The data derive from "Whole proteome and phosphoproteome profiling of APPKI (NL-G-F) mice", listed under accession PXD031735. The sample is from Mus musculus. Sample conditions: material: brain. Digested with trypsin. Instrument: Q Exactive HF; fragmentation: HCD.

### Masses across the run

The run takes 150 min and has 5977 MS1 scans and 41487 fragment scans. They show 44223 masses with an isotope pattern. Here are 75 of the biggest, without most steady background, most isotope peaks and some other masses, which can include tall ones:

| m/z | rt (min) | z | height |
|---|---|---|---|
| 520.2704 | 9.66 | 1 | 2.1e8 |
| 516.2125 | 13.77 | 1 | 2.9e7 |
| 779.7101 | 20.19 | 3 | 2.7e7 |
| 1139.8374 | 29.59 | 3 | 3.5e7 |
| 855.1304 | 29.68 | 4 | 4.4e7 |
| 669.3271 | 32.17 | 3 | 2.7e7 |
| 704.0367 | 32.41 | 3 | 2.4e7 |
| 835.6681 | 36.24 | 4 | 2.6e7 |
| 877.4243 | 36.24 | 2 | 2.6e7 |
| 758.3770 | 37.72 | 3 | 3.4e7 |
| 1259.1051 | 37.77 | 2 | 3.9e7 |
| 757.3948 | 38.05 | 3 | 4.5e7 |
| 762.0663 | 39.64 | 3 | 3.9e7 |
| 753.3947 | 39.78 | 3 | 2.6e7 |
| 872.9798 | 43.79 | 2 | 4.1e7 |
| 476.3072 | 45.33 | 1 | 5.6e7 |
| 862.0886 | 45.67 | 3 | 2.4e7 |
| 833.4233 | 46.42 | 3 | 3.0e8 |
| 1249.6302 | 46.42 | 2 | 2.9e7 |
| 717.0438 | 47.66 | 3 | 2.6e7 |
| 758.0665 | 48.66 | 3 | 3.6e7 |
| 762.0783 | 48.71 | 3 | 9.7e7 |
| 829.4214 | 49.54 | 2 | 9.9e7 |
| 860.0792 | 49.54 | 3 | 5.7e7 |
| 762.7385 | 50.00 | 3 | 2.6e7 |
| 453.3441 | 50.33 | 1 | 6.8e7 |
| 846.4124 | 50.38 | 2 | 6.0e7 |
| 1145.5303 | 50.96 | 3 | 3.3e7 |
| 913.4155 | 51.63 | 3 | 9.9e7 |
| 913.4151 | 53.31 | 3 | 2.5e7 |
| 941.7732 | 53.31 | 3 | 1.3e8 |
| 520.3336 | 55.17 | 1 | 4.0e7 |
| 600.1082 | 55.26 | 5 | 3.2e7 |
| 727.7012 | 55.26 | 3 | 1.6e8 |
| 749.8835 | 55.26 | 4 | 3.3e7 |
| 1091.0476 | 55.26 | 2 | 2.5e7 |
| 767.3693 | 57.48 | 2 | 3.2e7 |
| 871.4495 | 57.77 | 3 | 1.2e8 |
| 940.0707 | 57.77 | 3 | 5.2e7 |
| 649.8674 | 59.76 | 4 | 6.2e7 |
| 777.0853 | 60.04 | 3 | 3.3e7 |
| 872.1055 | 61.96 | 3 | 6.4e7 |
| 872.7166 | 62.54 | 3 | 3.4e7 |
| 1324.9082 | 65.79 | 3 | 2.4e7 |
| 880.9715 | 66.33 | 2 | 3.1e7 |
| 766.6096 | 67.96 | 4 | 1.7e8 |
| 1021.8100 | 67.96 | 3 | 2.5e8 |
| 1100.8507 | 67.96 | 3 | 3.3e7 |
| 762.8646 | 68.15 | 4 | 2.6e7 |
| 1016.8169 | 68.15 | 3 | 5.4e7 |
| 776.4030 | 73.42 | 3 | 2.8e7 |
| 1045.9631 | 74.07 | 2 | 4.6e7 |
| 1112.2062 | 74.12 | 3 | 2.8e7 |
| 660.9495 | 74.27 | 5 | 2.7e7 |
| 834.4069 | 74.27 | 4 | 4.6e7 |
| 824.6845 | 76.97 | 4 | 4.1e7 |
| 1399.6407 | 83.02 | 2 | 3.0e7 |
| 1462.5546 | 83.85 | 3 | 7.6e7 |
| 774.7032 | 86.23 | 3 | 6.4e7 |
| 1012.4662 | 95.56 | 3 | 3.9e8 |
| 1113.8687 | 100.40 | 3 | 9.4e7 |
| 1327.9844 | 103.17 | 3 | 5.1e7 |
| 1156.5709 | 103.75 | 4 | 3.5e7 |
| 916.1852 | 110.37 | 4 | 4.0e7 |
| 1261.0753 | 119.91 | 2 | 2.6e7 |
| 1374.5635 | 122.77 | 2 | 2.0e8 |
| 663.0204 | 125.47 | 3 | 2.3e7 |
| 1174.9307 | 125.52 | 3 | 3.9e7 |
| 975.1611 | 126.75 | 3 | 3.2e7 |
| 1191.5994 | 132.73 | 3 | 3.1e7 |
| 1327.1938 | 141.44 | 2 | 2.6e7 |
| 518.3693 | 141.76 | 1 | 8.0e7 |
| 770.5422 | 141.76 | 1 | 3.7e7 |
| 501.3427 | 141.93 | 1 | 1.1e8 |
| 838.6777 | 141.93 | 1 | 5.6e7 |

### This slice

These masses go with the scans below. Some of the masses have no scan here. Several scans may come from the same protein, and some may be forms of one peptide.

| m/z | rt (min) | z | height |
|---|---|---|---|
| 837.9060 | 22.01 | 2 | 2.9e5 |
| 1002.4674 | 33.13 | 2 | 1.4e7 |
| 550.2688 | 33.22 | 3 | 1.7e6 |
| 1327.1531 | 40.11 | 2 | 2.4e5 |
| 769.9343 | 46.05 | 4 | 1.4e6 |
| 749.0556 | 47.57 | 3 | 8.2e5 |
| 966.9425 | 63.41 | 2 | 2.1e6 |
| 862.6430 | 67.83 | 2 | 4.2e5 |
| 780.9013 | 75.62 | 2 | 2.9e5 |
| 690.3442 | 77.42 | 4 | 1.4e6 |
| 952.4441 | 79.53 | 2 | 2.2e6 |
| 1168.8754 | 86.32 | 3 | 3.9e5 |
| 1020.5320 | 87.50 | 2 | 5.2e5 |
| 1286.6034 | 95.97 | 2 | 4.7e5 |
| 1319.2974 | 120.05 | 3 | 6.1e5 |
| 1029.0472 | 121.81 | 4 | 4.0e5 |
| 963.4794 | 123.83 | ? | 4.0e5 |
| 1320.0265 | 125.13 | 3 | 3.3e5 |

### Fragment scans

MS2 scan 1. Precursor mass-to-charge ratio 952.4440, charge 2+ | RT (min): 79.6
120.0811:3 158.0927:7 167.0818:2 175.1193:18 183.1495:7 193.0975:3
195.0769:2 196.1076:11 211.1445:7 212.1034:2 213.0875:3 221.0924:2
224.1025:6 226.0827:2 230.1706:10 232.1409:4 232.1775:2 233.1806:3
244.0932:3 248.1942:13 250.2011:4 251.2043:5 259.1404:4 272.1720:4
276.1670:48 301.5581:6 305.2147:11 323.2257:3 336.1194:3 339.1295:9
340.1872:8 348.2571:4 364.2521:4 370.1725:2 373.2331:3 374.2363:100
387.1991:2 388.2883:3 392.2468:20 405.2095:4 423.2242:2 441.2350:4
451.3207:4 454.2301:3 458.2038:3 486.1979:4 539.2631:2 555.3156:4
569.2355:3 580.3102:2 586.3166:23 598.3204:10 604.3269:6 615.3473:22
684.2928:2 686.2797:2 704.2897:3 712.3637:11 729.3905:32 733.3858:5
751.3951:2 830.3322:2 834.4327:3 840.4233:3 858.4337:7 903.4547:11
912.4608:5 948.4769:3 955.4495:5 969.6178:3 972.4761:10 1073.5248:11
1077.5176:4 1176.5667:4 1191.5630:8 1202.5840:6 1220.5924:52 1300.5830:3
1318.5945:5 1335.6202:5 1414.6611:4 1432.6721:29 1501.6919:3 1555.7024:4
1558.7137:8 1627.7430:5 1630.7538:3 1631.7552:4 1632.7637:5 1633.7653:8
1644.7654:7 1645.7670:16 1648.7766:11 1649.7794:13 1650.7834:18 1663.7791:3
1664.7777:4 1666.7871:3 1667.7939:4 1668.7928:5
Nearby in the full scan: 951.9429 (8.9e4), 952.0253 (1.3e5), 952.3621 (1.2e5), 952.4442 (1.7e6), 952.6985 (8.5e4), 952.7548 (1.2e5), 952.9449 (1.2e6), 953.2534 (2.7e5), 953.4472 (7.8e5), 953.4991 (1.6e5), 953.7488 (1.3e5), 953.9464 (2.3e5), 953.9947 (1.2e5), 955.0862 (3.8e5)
Matches:
1. (+304.21)-S(+79.97)PDFTNENPLETR: 99%
Protein: Sodium/potassium-transporting ATPase subunit alpha-1 (Atp1a1, Q8VDN2)
Peak assignments:
| m/z | ion |
|---|---|
| 1220.5924 | y10+ |
| 276.1670 | y2+ |
| 729.3905 | y6+ |
| 1432.6721 | y12+ |
| 586.3166 | b3-H3PO4+ |
| 615.3473 | y5+ |
| 175.1193 | y1+ |
| 305.2147 | intact tag |
| 712.3637 | y6-NH3+ |
| 1073.5248 | y9+ |
| 903.4547 | prec-H3PO4++ |
| 972.4761 | y8+ |
| 598.3204 | y5-NH3+ |
| 1191.5630 | b8-H3PO4+ |
| 340.1872 | int. PLE |
| 858.4337 | y7+ |
| 183.1495 | int. PL-CO |
| 211.1445 | int. PL |
| 158.0927 | y1-NH3+ |
| 1202.5840 | y10-H2O+ |
| 1318.5945 | y11-NH3+ |
| 955.4495 | y8-NH3+ |
| 733.3858 | b4-H3PO4+ |
| 1335.6202 | y11+ |
| 259.1404 | y2-NH3+ |
| 1414.6611 | y12-H2O+ |
| 441.2350 | int. PLET |
| 405.2095 | y3+ |
| 1077.5176 | b7-H3PO4+ |
| 213.0875 | int. PD |
| 840.4233 | y7-H2O+ |
| 454.2301 | int. ENPL |
| 244.0932 | int. NE |
| 948.4769 | b6-H3PO4+ |
| 834.4327 | b5-H3PO4+ |
| 120.0811 | immonium F |
| 704.2897 | int. PDFTNE |
| 684.2928 | b3+ |
| 226.0827 | int. NE-H2O |
| 387.1991 | y3-H2O+ |
| 212.1034 | int. NP |

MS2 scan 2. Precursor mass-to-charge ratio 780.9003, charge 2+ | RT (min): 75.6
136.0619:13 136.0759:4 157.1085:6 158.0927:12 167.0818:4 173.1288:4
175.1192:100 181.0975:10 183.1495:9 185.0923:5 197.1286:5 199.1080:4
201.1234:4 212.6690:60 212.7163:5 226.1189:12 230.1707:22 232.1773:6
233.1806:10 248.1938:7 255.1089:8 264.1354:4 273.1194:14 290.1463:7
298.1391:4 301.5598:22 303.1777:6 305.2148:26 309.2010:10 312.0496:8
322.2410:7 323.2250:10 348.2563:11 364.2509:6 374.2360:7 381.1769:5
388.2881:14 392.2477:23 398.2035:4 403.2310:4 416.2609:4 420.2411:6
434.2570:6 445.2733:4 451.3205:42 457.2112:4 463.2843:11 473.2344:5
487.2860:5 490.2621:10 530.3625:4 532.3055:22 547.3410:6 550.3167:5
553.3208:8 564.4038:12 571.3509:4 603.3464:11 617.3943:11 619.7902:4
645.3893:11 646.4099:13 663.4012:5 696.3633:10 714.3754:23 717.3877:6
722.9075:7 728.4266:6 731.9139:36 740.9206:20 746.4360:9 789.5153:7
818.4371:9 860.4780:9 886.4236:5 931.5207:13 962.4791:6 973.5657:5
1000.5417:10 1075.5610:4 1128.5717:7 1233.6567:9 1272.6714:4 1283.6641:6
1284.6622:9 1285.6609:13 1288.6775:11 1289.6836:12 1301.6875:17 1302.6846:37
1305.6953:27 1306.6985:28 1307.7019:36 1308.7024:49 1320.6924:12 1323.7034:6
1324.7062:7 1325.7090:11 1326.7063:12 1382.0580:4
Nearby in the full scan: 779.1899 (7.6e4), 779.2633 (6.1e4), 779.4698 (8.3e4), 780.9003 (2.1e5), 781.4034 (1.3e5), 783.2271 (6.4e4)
Matches:
1. (+304.21)-SAS(+79.97)ITNLSLDR: 95%
Protein: 1-phosphatidylinositol 3-phosphate 5-kinase (Pikfyve, Q9Z1T6)
Peak assignments:
| m/z | ion |
|---|---|
| 175.1192 | y1+ |
| 731.9139 | prec-H3PO4++ |
| 305.2148 | intact tag |
| 392.2477 | b1+ |
| 532.3055 | b3-H3PO4+ |
| 273.1194 | y2-NH3+ |
| 931.5207 | y8+ |
| 158.0927 | y1-NH3+ |
| 645.3893 | b4-H3PO4+ |
| 603.3464 | y5+ |
| 463.2843 | b2+ |
| 1000.5417 | y9-H3PO4+ |
| 490.2621 | y4+ |
| 818.4371 | y7+ |
| 860.4780 | b6-H3PO4+ |
| 746.4360 | b5-H3PO4+ |
| 290.1463 | y2+ |
| 364.2509 | a1+ |
| 157.1085 | y1-H2O+ |
| 717.3877 | y6+ |
| 473.2344 | y4-NH3+ |
| 973.5657 | b7-H3PO4+ |
| 445.2733 | b2-H2O+ |
| 403.2310 | y3+ |

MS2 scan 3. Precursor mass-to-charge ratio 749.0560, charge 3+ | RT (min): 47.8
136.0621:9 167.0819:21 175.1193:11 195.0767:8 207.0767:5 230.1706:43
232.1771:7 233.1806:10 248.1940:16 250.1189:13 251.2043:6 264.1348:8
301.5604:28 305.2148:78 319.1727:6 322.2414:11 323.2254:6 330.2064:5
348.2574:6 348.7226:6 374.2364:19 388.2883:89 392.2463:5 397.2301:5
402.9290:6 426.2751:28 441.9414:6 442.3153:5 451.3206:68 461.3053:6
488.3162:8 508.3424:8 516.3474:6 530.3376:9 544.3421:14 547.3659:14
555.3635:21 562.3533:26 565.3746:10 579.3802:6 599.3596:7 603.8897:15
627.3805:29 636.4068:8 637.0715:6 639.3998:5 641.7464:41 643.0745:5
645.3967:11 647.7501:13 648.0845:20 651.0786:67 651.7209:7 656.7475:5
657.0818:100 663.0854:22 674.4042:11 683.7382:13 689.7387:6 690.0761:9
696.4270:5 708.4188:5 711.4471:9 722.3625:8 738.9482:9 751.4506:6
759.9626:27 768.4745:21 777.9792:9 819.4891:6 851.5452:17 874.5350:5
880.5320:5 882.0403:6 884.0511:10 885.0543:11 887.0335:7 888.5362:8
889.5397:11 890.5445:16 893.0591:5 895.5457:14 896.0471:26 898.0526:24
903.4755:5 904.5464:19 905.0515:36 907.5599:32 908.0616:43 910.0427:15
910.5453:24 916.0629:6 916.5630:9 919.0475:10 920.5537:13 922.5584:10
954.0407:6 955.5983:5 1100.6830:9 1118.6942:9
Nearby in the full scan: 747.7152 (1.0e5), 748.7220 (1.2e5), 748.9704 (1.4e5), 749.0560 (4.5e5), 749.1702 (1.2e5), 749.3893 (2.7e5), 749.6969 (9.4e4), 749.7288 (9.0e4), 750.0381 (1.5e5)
Matches: not identified

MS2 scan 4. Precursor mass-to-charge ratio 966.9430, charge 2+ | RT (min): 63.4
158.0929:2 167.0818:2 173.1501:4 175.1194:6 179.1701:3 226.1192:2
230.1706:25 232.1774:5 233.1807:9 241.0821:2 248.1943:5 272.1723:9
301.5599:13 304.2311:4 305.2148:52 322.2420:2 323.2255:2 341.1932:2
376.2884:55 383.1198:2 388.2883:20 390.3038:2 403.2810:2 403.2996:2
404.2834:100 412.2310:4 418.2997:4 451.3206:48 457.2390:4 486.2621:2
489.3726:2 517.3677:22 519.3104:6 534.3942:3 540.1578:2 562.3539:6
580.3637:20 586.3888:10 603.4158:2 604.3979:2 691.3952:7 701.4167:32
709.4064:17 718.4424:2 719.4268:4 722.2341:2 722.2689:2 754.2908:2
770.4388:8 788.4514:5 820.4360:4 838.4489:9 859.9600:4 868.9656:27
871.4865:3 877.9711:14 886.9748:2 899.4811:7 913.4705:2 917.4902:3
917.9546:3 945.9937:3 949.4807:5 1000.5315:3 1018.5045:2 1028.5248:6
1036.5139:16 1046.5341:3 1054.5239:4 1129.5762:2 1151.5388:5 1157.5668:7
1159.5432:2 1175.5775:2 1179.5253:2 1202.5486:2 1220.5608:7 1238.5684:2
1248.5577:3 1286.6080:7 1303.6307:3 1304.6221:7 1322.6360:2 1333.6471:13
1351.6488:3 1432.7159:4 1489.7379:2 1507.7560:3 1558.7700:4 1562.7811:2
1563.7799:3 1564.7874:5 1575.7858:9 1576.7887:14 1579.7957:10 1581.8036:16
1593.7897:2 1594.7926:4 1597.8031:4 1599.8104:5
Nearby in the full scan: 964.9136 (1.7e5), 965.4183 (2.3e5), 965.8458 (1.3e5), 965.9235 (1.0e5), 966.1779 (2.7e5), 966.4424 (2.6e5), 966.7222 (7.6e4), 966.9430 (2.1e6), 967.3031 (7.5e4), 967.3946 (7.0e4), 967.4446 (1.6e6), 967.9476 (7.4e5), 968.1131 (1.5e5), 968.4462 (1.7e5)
Matches:
1. (+304.21)-VLS(+79.97)DS(+79.97)EEEEK(+304.21): 99%
Protein: PH-interacting protein (Phip, Q8VDD9)
Peak assignments:
| m/z | ion |
|---|---|
| 404.2834 | b1+ |
| 376.2884 | a1+ |
| 305.2148 | intact tag |
| 451.3206 | y1+ |
| 701.4167 | b4-H3PO4+ |
| 517.3677 | b2+ |
| 580.3637 | y2+ |
| 709.4064 | y3+ |
| 1036.5139 | y6-H3PO4+ |
| 586.3888 | b3-H3PO4+ |
| 838.4489 | y4+ |
| 691.3952 | y3-H2O+ |
| 562.3539 | y2-H2O+ |
| 1151.5388 | y7-H3PO4+ |
| 949.4807 | y5-H2O+ |
| 820.4360 | y4-H2O+ |
| 917.9546 | prec-H3PO4++ |
| 489.3726 | a2+ |

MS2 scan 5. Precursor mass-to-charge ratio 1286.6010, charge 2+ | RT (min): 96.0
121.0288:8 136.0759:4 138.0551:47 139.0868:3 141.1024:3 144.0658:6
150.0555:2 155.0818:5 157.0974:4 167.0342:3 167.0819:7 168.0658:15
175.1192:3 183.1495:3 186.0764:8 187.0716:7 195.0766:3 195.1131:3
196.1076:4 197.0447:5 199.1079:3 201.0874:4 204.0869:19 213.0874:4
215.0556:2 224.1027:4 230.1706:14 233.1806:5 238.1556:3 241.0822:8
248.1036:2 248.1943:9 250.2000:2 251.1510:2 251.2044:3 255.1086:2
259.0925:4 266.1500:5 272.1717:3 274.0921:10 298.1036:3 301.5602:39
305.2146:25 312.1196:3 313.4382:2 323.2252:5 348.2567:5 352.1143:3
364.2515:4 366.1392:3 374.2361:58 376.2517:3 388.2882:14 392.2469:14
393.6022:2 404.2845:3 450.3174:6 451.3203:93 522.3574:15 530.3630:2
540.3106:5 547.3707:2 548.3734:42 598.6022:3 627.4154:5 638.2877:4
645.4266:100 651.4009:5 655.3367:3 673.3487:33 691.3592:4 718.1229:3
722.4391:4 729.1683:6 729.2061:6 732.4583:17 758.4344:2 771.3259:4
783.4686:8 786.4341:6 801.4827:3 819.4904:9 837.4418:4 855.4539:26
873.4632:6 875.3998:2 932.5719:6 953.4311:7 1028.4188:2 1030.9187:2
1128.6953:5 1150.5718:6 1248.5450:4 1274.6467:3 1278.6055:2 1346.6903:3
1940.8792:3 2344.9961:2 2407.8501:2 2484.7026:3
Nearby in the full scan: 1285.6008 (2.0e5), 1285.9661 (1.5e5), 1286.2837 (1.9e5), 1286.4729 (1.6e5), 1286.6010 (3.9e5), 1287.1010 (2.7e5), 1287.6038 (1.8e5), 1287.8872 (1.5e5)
Matches:
1. (+304.21)-S(+79.97)PSDLS(+79.97)PES(+79.97)PVLSSPPK(+304.21): 60%
2. (+304.21)-SPS(+79.97)DLS(+79.97)PES(+79.97)PVLSSPPK(+304.21): 35%
The doubt is over which residue is modified.
Protein: Stathmin-3 (Stmn3, O70166)
Peak assignments (best match):
| m/z | ion |
|---|---|
| 645.4266 | y3+ |
| 451.3203 | y1+ |
| 548.3734 | y2+ |
| 673.3487 | b4-H3PO4+ |
| 305.2146 | intact tag |
| 732.4583 | y4+ |
| 819.4904 | y5+ |
| 953.4311 | b6-H3PO4+ |
| 786.4341 | b5-H3PO4+ |
| 932.5719 | y6+ |
| 1128.6953 | y8+ |
| 627.4154 | y3-H2O+ |
| 771.3259 | b4+ |
| 638.2877 | b3-H2O+ |
| 801.4827 | y5-H2O+ |
| 530.3630 | y2-H2O+ |

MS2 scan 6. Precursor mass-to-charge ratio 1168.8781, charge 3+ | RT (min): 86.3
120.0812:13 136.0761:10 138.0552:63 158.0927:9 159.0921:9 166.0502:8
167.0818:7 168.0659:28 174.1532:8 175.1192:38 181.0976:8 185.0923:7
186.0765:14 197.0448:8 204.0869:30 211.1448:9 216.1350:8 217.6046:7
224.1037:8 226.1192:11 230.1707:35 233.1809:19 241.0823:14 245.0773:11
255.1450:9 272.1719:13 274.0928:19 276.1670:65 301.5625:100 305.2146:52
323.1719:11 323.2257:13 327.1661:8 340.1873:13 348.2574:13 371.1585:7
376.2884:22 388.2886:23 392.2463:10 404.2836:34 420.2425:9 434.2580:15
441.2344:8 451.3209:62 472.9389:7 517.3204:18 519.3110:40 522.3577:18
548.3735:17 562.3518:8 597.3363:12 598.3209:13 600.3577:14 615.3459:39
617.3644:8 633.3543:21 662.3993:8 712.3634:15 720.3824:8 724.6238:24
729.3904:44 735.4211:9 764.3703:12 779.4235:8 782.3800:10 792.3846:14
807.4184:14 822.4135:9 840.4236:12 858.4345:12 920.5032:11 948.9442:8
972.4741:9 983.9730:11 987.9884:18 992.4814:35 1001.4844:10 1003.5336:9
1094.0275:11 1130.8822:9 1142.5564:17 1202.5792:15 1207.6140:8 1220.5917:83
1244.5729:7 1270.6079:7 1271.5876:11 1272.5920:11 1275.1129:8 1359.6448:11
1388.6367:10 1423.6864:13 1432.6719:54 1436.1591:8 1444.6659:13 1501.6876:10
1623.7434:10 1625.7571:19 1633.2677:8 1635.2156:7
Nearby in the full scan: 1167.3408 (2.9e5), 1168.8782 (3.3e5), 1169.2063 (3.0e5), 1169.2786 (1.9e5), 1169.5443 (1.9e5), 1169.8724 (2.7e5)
Compared with scan 1, the neutral mass is about 1600.74 Da heavier. Shared peaks include scan 1's y1+, y2+, y5+, y6+, y7+, y8+, y10+ and y12+.
Matches:
1. (+304.21)-VDNSSLTGESEPQTRS(+79.97)PDFTNENPLETR: 98%
Protein: Sodium/potassium-transporting ATPase subunit alpha-1 (Atp1a1, Q8VDN2)
Peak assignments:
| m/z | ion |
|---|---|
| 1220.5917 | y10+ |
| 276.1670 | y2+ |
| 1432.6719 | y12+ |
| 305.2146 | intact tag |
| 729.3904 | y6+ |
| 519.3110 | b2+ |
| 615.3459 | y5+ |
| 175.1192 | y1+ |
| 992.4814 | y17-H3PO4++ |
| 404.2836 | b1+ |
| 376.2884 | a1+ |
| 633.3543 | b3+ |
| 987.9884 | b16-H3PO4++ |
| 1202.5792 | y10-H2O+ |
| 712.3634 | y6-NH3+ |
| 807.4184 | b5+ |
| 120.0812 | immonium F |
| 340.1873 | int. PLE |
| 598.3209 | y5-NH3+ |
| 1423.6864 | b11+ |
| 1444.6659 | y26-H3PO4++ |
| 858.4345 | y7+ |
| 840.4236 | y7-H2O+ |
| 597.3363 | y5-H2O+ |
| 1094.0275 | b18-H3PO4++ |
| 226.1192 | int. PQ |
| 920.5032 | b6+ |
| 1501.6876 | y13-H3PO4+ |
| 158.0927 | y1-NH3+ |
| 1003.5336 | b7-H2O+ |
| 211.1448 | int. PL |
| 972.4741 | y8+ |
| 720.3824 | b4+ |
| 441.2344 | int. PLET |
| 1275.1129 | b21-H3PO4++ |
| 1207.6140 | b9+ |
| 779.4235 | a5+ |
| 327.1661 | int. PQT |

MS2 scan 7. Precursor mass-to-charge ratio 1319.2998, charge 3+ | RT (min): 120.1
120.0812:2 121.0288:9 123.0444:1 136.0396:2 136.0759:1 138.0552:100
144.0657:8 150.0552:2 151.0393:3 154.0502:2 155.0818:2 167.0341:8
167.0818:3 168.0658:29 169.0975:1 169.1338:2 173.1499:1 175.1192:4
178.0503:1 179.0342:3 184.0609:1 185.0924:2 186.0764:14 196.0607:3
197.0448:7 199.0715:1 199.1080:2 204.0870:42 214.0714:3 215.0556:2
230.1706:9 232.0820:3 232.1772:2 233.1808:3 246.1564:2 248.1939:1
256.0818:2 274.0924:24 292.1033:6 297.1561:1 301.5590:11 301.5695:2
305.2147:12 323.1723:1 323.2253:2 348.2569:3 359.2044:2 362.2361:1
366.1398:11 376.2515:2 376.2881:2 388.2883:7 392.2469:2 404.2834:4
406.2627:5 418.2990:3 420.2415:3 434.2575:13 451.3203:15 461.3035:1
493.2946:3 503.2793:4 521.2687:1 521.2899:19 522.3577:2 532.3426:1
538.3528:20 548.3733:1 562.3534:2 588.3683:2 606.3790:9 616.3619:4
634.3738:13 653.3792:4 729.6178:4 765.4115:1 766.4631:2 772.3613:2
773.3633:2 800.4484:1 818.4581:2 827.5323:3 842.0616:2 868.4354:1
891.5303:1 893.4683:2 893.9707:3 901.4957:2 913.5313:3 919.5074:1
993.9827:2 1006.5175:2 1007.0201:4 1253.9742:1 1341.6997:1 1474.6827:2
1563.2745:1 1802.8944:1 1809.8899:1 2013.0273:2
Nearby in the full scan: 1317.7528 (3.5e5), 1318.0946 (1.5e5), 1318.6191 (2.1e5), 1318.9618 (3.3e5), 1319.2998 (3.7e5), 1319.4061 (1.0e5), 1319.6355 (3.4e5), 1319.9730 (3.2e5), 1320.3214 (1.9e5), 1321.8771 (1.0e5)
Matches:
1. (+304.21)-ESLPSTVS(+79.97)ANS(+79.97)LYEPEGERQESSVFLDSK(+304.21) at M+2: 35%
2. (+304.21)-ESLPSTVS(+79.97)ANSLY(+79.97)EPEGERQESSVFLDSK(+304.21) at M+2: 20%
3. (+304.21)-ESLPSTVSANS(+79.97)LY(+79.97)EPEGERQESSVFLDSK(+304.21) at M+2: 10%
The doubt is over which residue is modified.
Protein: Arf-GAP with coiled-coil, ANK repeat and PH domain-containing protein 2 (Acap2, Q6ZQK5), if the peptide is right
Peak assignments (best match):
| m/z | ion |
|---|---|
| 538.3528 | y2+ |
| 521.2899 | b2+ |
| 451.3203 | y1+ |
| 434.2575 | b1+ |
| 634.3738 | b3+ |
| 305.2147 | intact tag |
| 606.3790 | a3+ |
| 406.2627 | a1+ |
| 653.3792 | y3+ |
| 503.2793 | b2-H2O+ |
| 616.3619 | b3-H2O+ |
| 1007.0201 | y15++ isotope |
| 913.5313 | y5+ |
| 493.2946 | a2+ |
| 893.9707 | y13++ isotope |
| 766.4631 | y4+ |
| 120.0812 | immonium F |
| 818.4581 | b5+ |
| 1006.5175 | y15++ |
| 893.4683 | y13++ |
| 901.4957 | b6-H2O+ |
| 136.0759 | immonium Y |
| 919.5074 | b6+ |

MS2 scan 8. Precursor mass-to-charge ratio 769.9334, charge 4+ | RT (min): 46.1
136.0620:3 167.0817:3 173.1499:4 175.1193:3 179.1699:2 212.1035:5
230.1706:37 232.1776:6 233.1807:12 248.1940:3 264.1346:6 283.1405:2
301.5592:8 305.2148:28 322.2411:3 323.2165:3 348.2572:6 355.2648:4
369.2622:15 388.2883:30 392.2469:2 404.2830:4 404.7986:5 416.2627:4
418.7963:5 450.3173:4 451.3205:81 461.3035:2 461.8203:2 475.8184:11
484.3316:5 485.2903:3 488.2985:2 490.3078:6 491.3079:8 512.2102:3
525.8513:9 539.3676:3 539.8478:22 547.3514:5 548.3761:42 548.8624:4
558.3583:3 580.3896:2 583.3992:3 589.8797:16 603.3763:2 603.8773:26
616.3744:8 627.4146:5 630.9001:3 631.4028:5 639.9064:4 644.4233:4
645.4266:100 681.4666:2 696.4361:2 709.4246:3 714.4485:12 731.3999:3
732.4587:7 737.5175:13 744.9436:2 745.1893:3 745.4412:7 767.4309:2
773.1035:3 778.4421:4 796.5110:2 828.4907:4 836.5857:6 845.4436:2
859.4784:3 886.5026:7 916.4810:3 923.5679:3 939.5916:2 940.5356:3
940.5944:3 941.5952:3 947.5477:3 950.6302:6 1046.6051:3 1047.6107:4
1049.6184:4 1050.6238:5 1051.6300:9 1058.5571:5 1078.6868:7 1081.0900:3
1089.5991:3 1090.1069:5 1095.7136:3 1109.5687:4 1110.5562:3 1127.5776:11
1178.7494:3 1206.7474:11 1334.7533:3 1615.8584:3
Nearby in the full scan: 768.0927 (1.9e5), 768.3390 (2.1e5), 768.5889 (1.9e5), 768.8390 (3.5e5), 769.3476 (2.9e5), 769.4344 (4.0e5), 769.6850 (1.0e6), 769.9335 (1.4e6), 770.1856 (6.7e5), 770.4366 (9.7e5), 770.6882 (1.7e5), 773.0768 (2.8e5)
Matches:
1. (+304.21)-K(+304.21)VNQQPNANDK(+304.21)NS(+79.97)PPK(+304.21) at M+1: 99%
Protein: Ubiquitin carboxyl-terminal hydrolase 14 (Usp14, Q9JMA1)
Peak assignments:
| m/z | ion |
|---|---|
| 645.4266 | y3+ |
| 451.3205 | y1+ |
| 548.3761 | y2+ |
| 305.2148 | intact tag |
| 603.8773 | b5++ |
| 539.8478 | b4++ |
| 369.2622 | b1++ |
| 737.5175 | b1+ |
| 714.4485 | y4-H3PO4+ |
| 475.8184 | b3++ |
| 1206.7474 | b5+ |
| 745.4412 | y8-H3PO4++ |
| 1078.6868 | b4+ |
| 886.5026 | y11-H3PO4++ |
| 950.6302 | b3+ |
| 836.5857 | b2+ |
| 627.4146 | y3-H2O+ |
| 418.7963 | b2++ |
| 547.3514 | int. K(+304.21)N |
| 212.1035 | int. PN |
| 631.4028 | y6-H3PO4++ isotope |
| 828.4907 | y5-H3PO4+ |
| 1178.7494 | a5+ |
| 859.4784 | b10++ |
| 323.2165 | y3++ |
| 630.9001 | y6-H3PO4++ |
| 709.4246 | b7++ |
| 745.1893 | prec-H3PO4++++ |
| 512.2102 | int. PNAND |
| 283.1405 | int. PNA |
| 744.9436 | b8++ |

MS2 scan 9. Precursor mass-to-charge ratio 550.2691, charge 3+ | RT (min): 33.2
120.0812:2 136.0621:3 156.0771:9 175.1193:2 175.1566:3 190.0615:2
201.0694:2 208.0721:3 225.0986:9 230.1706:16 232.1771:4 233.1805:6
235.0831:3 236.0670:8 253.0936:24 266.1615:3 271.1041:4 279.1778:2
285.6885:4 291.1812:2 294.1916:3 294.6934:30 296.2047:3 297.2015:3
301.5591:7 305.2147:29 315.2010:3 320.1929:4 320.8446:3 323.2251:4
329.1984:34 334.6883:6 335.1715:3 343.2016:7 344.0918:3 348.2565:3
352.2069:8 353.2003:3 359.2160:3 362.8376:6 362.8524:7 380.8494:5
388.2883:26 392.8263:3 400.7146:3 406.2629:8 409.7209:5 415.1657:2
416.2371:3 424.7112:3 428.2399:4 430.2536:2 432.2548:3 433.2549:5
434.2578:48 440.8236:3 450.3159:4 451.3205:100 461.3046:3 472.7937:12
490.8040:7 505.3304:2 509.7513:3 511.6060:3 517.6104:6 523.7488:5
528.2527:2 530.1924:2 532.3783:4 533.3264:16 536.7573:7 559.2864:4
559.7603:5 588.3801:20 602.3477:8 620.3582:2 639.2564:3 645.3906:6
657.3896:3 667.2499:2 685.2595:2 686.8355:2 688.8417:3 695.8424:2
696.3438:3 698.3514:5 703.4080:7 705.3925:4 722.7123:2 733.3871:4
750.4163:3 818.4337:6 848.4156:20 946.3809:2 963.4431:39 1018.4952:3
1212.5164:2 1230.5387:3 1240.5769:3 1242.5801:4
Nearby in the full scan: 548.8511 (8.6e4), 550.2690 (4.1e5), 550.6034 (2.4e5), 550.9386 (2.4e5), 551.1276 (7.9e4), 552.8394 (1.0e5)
Matches:
1. (+304.21)-EVS(+79.97)MDDHK(+304.21): 99%
Protein: Sodium/potassium-transporting ATPase subunit alpha-1 (Atp1a1, Q8VDN2)
Peak assignments:
| m/z | ion |
|---|---|
| 451.3205 | y1+ |
| 434.2578 | b1+ |
| 963.4431 | b6-H3PO4+ |
| 294.6934 | y2++ |
| 305.2147 | intact tag |
| 253.0936 | int. DH |
| 848.4156 | b5-H3PO4+ |
| 588.3801 | y2+ |
| 533.3264 | b2+ |
| 225.0986 | int. DH-CO |
| 406.2629 | a1+ |
| 602.3477 | b3-H3PO4+ |
| 352.2069 | y3++ |
| 343.2016 | y3-H2O++ |
| 703.4080 | y3+ |
| 517.6104 | prec-H3PO4+++ |
| 818.4337 | y4+ |
| 409.7209 | y4++ |
| 559.2864 | y7-H3PO4++ |
| 733.3871 | b4-H3PO4+ |
| 509.7513 | y6-H3PO4++ |
| 1018.4952 | y6-H3PO4+ |
| 400.7146 | y4-H2O++ |
| 505.3304 | a2+ |

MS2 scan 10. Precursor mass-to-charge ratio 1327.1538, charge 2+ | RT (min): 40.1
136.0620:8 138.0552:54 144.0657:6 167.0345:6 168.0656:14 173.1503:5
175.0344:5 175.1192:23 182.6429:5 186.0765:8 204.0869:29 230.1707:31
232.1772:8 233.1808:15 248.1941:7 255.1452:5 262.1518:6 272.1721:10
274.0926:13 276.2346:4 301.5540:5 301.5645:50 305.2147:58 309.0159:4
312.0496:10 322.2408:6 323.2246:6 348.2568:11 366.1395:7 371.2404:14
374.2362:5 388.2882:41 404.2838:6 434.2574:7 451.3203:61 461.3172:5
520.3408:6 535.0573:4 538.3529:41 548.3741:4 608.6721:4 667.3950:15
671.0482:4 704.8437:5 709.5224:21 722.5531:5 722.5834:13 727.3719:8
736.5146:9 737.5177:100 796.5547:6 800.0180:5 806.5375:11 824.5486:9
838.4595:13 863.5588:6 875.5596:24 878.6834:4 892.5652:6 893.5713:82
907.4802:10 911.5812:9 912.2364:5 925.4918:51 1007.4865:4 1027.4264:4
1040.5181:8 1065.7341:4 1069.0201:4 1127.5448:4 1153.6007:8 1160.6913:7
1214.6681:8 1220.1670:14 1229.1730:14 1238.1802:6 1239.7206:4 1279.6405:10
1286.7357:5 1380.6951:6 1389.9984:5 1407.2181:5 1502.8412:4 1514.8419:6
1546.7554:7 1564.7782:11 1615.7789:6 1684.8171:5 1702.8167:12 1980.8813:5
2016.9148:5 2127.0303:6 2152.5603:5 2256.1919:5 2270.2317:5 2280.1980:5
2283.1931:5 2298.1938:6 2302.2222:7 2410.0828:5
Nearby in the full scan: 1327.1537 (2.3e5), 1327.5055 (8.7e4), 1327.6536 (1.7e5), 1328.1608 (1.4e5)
Matches:
1. (+304.21)-K(+304.21)SS(+79.97)PSTGS(+79.97)LDSGNESK(+304.21): 70%
2. (+304.21)-K(+304.21)SSPS(+79.97)TGS(+79.97)LDSGNESK(+304.21): 15%
3. (+304.21)-K(+304.21)SS(+79.97)PST(+79.97)GSLDSGNESK(+304.21): 10%
The doubt is over which residue is modified.
Protein: Arf-GAP with coiled-coil, ANK repeat and PH domain-containing protein 2 (Acap2, Q6ZQK5)
Peak assignments (best match):
| m/z | ion |
|---|---|
| 737.5177 | b1+ |
| 893.5713 | b3-H3PO4+ |
| 451.3203 | y1+ |
| 305.2147 | intact tag |
| 925.4918 | y6+ |
| 538.3529 | y2+ |
| 709.5224 | a1+ |
| 667.3950 | y3+ |
| 838.4595 | y5+ |
| 806.5375 | b2-H2O+ |
| 1564.7782 | y13-H3PO4+ |
| 1279.6405 | y10-H3PO4+ |
| 907.4802 | y6-H2O+ |
| 824.5486 | b2+ |
| 1153.6007 | y8+ |
| 1040.5181 | y7+ |
| 796.5547 | a2+ |
| 1380.6951 | y11-H3PO4+ |
| 520.3408 | y2-H2O+ |

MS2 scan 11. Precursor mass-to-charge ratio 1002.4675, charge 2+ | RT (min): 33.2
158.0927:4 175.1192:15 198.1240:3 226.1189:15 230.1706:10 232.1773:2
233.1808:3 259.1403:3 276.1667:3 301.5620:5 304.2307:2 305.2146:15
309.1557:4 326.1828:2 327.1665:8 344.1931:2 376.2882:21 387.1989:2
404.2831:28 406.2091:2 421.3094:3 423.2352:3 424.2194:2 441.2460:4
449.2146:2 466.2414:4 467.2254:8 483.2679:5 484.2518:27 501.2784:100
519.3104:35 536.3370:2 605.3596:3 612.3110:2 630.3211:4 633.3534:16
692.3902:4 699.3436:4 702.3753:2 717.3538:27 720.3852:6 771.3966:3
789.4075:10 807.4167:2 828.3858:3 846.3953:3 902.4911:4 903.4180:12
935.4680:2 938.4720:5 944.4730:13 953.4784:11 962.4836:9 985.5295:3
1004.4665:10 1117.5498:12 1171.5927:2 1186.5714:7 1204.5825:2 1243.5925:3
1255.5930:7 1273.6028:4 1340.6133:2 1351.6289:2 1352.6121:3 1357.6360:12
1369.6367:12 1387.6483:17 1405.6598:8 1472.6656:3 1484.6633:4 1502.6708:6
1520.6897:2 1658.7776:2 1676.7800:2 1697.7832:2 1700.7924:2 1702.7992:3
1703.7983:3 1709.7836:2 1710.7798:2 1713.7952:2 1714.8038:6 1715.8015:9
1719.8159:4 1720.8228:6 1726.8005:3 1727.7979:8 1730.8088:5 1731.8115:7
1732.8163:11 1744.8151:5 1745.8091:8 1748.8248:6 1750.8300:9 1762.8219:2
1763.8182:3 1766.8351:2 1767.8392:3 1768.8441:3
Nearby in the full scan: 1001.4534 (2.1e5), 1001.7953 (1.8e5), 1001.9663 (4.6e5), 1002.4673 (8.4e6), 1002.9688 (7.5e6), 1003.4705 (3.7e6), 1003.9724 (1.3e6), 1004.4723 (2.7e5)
Compared with scan 6, the neutral mass is about 1500.69 Da lighter. Recurring here: that scan's b1+, b2+, b3+, b4+, y1+ and y2+.
Matches:
1. (+304.21)-VDNSS(+79.97)LTGESEPQTR: 90%
2. (+304.21)-VDNS(+79.97)SLTGESEPQTR: 5%
The doubt is over which residue is modified.
Protein: Sodium/potassium-transporting ATPase subunit alpha-1 (Atp1a1, Q8VDN2) (or a close relative)
Peak assignments (best match):
| m/z | ion |
|---|---|
| 501.2784 | y4+ |
| 519.3104 | b2+ |
| 404.2831 | b1+ |
| 717.3538 | y6+ |
| 484.2518 | y4-NH3+ |
| 376.2882 | a1+ |
| 1387.6483 | y13-H3PO4+ |
| 633.3534 | b3+ |
| 226.1189 | int. PQ |
| 305.2146 | intact tag |
| 175.1192 | y1+ |
| 903.4180 | y8+ |
| 1117.5498 | y10+ |
| 953.4784 | prec-H3PO4++ |
| 789.4075 | b5-H3PO4+ |
| 1004.4665 | y9+ |
| 327.1665 | int. PQT |
| 1186.5714 | y11-H3PO4+ |
| 720.3852 | b4+ |
| 1502.6708 | y14-H3PO4+ |
| 483.2679 | y4-H2O+ |
| 158.0927 | y1-NH3+ |
| 630.3211 | y5+ |
| 309.1557 | int. PQT-H2O |
| 699.3436 | y6-H2O+ |
| 1273.6028 | y12-H3PO4+ |
| 902.4911 | b6-H3PO4+ |
| 692.3902 | a4+ |
| 259.1403 | y2-NH3+ |
| 276.1667 | y2+ |
| 198.1240 | int. PQ-CO |
| 828.3858 | y7-H2O+ |
| 605.3596 | a3+ |
| 846.3953 | y7+ |
| 612.3110 | y5-H2O+ |
| 702.3753 | b4-H2O+ |
| 387.1989 | y3-NH3+ |

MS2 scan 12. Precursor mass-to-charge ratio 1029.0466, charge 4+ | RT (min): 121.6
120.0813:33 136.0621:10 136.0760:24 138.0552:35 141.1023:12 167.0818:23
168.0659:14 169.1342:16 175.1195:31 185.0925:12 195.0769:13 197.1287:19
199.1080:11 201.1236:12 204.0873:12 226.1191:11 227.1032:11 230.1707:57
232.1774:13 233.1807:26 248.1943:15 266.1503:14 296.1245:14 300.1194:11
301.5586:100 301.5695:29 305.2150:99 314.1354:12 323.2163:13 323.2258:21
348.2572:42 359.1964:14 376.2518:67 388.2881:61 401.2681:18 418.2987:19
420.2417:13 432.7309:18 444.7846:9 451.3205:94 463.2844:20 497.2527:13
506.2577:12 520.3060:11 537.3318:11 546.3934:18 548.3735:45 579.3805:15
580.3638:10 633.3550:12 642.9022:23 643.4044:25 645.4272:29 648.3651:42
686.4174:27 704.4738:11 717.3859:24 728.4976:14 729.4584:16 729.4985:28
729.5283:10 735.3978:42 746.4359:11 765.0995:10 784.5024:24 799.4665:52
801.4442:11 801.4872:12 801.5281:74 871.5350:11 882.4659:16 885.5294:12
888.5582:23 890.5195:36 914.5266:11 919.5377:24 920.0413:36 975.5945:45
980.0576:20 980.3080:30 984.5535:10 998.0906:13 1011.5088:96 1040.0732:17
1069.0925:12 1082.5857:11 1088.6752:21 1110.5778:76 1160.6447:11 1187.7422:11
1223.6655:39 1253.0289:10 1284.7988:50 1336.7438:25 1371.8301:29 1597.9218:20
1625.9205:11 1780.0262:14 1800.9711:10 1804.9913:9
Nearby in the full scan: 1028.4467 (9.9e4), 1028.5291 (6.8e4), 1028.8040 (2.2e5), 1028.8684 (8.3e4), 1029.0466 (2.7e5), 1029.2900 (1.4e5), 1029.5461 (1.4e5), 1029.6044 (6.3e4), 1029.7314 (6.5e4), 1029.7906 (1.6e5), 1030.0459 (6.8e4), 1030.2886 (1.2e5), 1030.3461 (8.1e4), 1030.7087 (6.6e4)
Matches:
1. (+304.21)-ASGQSFEVILK(+304.21)S(+79.97)PSDLS(+79.97)PESPVLSSPPK(+304.21)R at M+1: 98%
Protein: Stathmin-3 (Stmn3, O70166)
Peak assignments:
| m/z | ion |
|---|---|
| 305.2150 | intact tag |
| 1011.5088 | b7+ |
| 1110.5778 | b8+ |
| 801.5281 | y4+ |
| 376.2518 | b1+ |
| 799.4665 | y12++ |
| 1284.7988 | y9+ |
| 975.5945 | y6+ |
| 348.2572 | a1+ |
| 648.3651 | b4+ |
| 735.3978 | b5+ |
| 1223.6655 | b9+ |
| 920.0413 | b12-H3PO4++ isotope |
| 890.5195 | y14-H3PO4++ |
| 120.0813 | immonium F |
| 175.1195 | y1+ |
| 1371.8301 | y10+ |
| 686.4174 | y10++ |
| 643.4044 | y9++ isotope |
| 1336.7438 | b10+ |
| 919.5377 | b12-H3PO4++ |
| 717.3859 | b5-H2O+ |
| 784.5024 | y4-NH3+ |
| 167.0818 | int. PS-H2O |
| 888.5582 | y5+ |
| 642.9022 | y9++ |
| 1088.6752 | y7+ |
| 1597.9218 | y12+ |
| 463.2844 | b2+ |
| 197.1287 | int. PV |
| 401.2681 | y4++ |
| 546.3934 | int. LK(+304.21) |
| 1040.0732 | y17-H3PO4++ |
| 882.4659 | b6+ |
| 169.1342 | int. PV-CO |
| 296.1245 | int. PES-H2O |
| 1780.0262 | y14-H3PO4+ |
| 185.0925 | int. PS |
| 1069.0925 | b15-H3PO4++ |
| 201.1236 | int. LS |
| 314.1354 | int. PES |
| 227.1032 | int. PE |
| 704.4738 | y3+ |
| 1082.5857 | a8+ |
| 1187.7422 | y8+ |
| 520.3060 | b3+ |
| 871.5350 | y5-NH3+ |
| 300.1194 | int. PSD |
| 199.1080 | int. PE-CO |
| 444.7846 | y5++ |

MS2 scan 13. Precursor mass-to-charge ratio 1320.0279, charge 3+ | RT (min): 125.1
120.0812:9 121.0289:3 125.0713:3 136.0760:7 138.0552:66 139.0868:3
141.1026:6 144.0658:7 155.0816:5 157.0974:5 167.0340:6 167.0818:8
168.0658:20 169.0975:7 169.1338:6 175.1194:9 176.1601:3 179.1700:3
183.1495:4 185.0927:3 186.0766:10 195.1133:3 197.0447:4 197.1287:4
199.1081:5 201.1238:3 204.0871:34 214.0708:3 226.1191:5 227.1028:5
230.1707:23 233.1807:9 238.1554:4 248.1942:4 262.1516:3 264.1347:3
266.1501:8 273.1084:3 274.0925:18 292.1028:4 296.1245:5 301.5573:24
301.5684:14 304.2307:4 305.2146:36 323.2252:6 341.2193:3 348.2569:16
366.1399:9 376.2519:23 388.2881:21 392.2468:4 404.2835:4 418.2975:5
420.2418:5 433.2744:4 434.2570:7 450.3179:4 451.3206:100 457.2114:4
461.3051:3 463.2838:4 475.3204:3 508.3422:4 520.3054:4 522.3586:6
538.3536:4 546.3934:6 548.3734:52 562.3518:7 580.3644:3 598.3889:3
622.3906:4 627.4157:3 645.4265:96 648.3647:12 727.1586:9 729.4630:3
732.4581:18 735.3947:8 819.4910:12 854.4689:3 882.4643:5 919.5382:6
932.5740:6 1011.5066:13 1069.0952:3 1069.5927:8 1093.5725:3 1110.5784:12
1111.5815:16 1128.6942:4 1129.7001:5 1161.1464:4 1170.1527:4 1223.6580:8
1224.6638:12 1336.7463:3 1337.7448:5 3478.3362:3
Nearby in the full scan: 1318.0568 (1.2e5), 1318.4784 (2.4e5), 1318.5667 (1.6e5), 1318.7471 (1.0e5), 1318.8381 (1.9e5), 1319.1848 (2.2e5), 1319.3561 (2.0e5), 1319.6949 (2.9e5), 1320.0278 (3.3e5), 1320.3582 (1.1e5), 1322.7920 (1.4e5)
Matches:
1. (+304.21)-ASGQSFEVILK(+304.21)S(+79.97)PSDLSPES(+79.97)PVLSSPPK(+304.21) at M+2: 75%
2. (+304.21)-ASGQSFEVILK(+304.21)S(+79.97)PSDLS(+79.97)PESPVLSSPPK(+304.21) at M+2: 20%
The doubt is over which residue is modified.
Protein: Stathmin-3 (Stmn3, O70166)
Peak assignments (best match):
| m/z | ion |
|---|---|
| 451.3206 | y1+ |
| 645.4265 | y3+ |
| 548.3734 | y2+ |
| 305.2146 | intact tag |
| 376.2519 | b1+ |
| 732.4581 | y4+ |
| 348.2569 | a1+ |
| 1111.5815 | b8+ isotope |
| 1011.5066 | b7+ |
| 1110.5784 | b8+ |
| 648.3647 | b4+ |
| 1224.6638 | b9+ isotope |
| 819.4910 | y5+ |
| 120.0812 | immonium F |
| 1223.6580 | b9+ |
| 735.3947 | b5+ |
| 167.0818 | int. PS-H2O |
| 1069.5927 | b15-H3PO4++ isotope |
| 169.1338 | int. PV-CO |
| 932.5740 | y6+ |
| 919.5382 | b12-H3PO4++ |
| 546.3934 | int. LK(+304.21) |
| 157.0974 | int. PS-CO |
| 1337.7448 | b10+ isotope |
| 227.1028 | int. PE |
| 199.1081 | int. PE-CO |
| 1129.7001 | y8+ isotope |
| 882.4643 | b6+ |
| 197.1287 | int. PV |
| 1128.6942 | y8+ |
| 520.3054 | b3+ |
| 463.2838 | b2+ |
| 1069.0952 | b15-H3PO4++ |
| 627.4157 | y3-H2O+ |
| 854.4689 | a6+ |
| 1336.7463 | b10+ |
| 201.1238 | int. LS |
| 195.1133 | int. PP |
| 185.0927 | int. PS |

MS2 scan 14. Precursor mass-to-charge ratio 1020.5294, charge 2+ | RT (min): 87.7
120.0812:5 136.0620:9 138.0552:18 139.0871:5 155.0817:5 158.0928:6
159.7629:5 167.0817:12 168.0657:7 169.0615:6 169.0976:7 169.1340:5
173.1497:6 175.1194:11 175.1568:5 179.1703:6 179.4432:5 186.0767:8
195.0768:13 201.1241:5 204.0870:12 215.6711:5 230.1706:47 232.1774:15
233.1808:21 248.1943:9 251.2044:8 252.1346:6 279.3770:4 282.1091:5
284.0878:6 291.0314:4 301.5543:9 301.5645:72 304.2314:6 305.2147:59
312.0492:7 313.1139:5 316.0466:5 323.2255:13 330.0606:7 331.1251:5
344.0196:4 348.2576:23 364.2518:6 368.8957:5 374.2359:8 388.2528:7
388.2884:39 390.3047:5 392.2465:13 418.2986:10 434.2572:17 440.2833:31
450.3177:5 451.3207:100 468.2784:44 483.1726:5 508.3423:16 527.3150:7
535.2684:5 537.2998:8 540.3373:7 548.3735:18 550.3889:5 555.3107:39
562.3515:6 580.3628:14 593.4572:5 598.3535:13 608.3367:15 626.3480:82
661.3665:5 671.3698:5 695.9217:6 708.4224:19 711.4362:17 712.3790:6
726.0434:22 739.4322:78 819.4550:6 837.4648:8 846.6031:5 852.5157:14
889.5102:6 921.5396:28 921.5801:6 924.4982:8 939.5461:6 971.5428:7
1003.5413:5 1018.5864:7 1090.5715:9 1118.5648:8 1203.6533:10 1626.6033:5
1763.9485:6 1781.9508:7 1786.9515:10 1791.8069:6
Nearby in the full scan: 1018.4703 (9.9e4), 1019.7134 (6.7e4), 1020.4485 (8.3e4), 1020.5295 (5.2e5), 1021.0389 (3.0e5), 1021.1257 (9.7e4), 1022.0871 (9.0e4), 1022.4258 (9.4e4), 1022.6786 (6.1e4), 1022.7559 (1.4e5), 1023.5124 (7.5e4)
Matches:
1. (+304.21)-YSALLS(+79.97)PSEQEK(+304.21): 70%
2. (+304.21)-YSALLSPS(+79.97)EQEK(+304.21): 25%
The doubt is over which residue is modified.
Protein: Arf-GAP with coiled-coil, ANK repeat and PH domain-containing protein 2 (Acap2, Q6ZQK5)
Peak assignments (best match):
| m/z | ion |
|---|---|
| 451.3207 | y1+ |
| 626.3480 | b3+ |
| 739.4322 | b4+ |
| 305.2147 | intact tag |
| 468.2784 | b1+ |
| 555.3107 | b2+ |
| 440.2833 | a1+ |
| 921.5396 | b6-H3PO4+ |
| 708.4224 | y3+ |
| 711.4362 | a4+ |
| 608.3367 | b3-H2O+ |
| 580.3628 | y2+ |
| 852.5157 | b5+ |
| 598.3535 | a3+ |
| 1203.6533 | y8-H3PO4+ |
| 1090.5715 | y7-H3PO4+ |
| 837.4648 | y4+ |
| 537.2998 | b2-H2O+ |
| 924.4982 | y5+ |
| 527.3150 | a2+ |
| 971.5428 | prec-H3PO4++ |
| 1018.5864 | b7-H3PO4+ |
| 562.3515 | y2-H2O+ |
| 819.4550 | y4-H2O+ |
| 1003.5413 | y6-H2O+ |

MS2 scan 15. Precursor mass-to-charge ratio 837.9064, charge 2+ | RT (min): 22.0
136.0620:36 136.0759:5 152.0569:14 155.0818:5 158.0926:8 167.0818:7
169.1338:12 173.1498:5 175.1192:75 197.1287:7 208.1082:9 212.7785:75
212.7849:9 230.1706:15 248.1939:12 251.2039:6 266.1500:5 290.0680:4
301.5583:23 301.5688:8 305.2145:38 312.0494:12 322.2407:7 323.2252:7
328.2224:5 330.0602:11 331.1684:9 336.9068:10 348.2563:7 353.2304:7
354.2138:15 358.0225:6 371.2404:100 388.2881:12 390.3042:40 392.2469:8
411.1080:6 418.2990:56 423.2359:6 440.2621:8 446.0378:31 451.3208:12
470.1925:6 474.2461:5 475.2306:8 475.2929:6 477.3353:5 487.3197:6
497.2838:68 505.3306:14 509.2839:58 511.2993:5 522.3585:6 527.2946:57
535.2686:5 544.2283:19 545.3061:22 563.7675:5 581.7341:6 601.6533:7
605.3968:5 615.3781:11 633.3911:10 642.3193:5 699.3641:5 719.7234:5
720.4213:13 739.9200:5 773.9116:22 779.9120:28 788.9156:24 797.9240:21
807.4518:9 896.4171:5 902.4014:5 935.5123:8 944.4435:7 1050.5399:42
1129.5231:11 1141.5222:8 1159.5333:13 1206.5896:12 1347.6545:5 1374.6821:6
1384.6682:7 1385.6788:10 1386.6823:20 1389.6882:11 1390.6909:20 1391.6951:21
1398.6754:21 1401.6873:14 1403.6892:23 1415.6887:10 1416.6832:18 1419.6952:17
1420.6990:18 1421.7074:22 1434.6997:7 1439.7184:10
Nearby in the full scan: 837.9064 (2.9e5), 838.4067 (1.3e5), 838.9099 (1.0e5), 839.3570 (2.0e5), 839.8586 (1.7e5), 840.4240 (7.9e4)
Matches:
1. (+304.21)-LSQSSQDSS(+79.97)PVR: 98%
Protein: Histone acetyltransferase KAT7 (Kat7, Q5SVQ0)
Peak assignments:
| m/z | ion |
|---|---|
| 371.2404 | y3+ |
| 175.1192 | y1+ |
| 527.2946 | y5-H3PO4+ |
| 418.2990 | b1+ |
| 1050.5399 | b7+ |
| 390.3042 | a1+ |
| 305.2145 | intact tag |
| 788.9156 | prec-H3PO4++ |
| 354.2138 | y3-NH3+ |
| 505.3306 | b2+ |
| 1159.5333 | y11-H3PO4+ |
| 720.4213 | b4+ |
| 1206.5896 | b9-H3PO4+ |
| 615.3781 | b3-H2O+ |
| 633.3911 | b3+ |
| 807.4518 | b5+ |
| 935.5123 | b6+ |
| 158.0926 | y1-NH3+ |
| 440.2621 | y4-H3PO4+ |
| 944.4435 | y9-H3PO4+ |
| 353.2304 | y3-H2O+ |
| 487.3197 | b2-H2O+ |
| 477.3353 | a2+ |
| 642.3193 | y6-H3PO4+ |
| 605.3968 | a3+ |

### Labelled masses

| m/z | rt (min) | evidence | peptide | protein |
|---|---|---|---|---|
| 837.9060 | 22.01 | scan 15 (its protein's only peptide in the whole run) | (+304.21)-LSQSSQDSS(+79.97)PVR | Kat7 (rests on one peptide) |
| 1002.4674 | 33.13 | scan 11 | (+304.21)-VDNSS(+79.97)LTGESEPQTR (site uncertain) | Atp1a1 (or a close relative) |
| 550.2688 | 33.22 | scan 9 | (+304.21)-EVS(+79.97)MDDHK(+304.21) | Atp1a1 |
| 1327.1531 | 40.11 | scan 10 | (+304.21)-K(+304.21)SS(+79.97)PSTGS(+79.97)LDSGNESK(+304.21) (site uncertain) | Acap2 |
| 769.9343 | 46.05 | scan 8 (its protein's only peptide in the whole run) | (+304.21)-K(+304.21)VNQQPNANDK(+304.21)NS(+79.97)PPK(+304.21) at M+1 | Usp14 (rests on one peptide) |
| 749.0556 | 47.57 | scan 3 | unassigned | - |
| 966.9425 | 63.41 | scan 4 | (+304.21)-VLS(+79.97)DS(+79.97)EEEEK(+304.21) | Phip |
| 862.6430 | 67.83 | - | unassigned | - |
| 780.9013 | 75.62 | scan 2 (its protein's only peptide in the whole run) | (+304.21)-SAS(+79.97)ITNLSLDR | Pikfyve (rests on one peptide) |
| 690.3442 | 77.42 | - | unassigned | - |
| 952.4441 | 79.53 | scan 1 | (+304.21)-S(+79.97)PDFTNENPLETR | Atp1a1 |
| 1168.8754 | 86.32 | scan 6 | (+304.21)-VDNSSLTGESEPQTRS(+79.97)PDFTNENPLETR | Atp1a1 |
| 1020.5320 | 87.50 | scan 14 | (+304.21)-YSALLS(+79.97)PSEQEK(+304.21) (site uncertain) | Acap2 |
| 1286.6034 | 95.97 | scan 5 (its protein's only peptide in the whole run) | (+304.21)-S(+79.97)PSDLS(+79.97)PES(+79.97)PVLSSPPK(+304.21) (site uncertain) | Stmn3 (rests on one peptide) |
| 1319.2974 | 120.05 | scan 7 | (+304.21)-ESLPSTVS(+79.97)ANS(+79.97)LYEPEGERQESSVFLDSK(+304.21) at M+2 (only a guess) | Acap2, if the peptide is right |
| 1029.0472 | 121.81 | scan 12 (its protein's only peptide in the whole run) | (+304.21)-ASGQSFEVILK(+304.21)S(+79.97)PSDLS(+79.97)PESPVLSSPPK(+304.21)R at M+1 | Stmn3 (rests on one peptide) |
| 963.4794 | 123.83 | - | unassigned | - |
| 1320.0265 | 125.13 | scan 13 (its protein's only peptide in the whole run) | (+304.21)-ASGQSFEVILK(+304.21)S(+79.97)PSDLSPES(+79.97)PVLSSPPK(+304.21) at M+2 (site uncertain) | Stmn3 (rests on one peptide) |

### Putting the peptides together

- Scans 1, 6, 9 and 11: 4 peptides of Sodium/potassium-transporting ATPase subunit alpha-1 (Atp1a1, Q8VDN2). These scans cover residues 38-45 and 213-240 of its 1023 residues. 1 of the peptides could also come from a close relative.
- Scans 5, 12 and 13: 3 peptides of Stathmin-3 (Stmn3, O70166). These scans cover residues 49-77 of its 180 residues.
- Scans 10 and 14: 2 peptides of Arf-GAP with coiled-coil, ANK repeat and PH domain-containing protein 2 (Acap2, Q6ZQK5). These scans cover residues 377-392 and 516-527 of its 770 residues. Scan 7 may belong here too.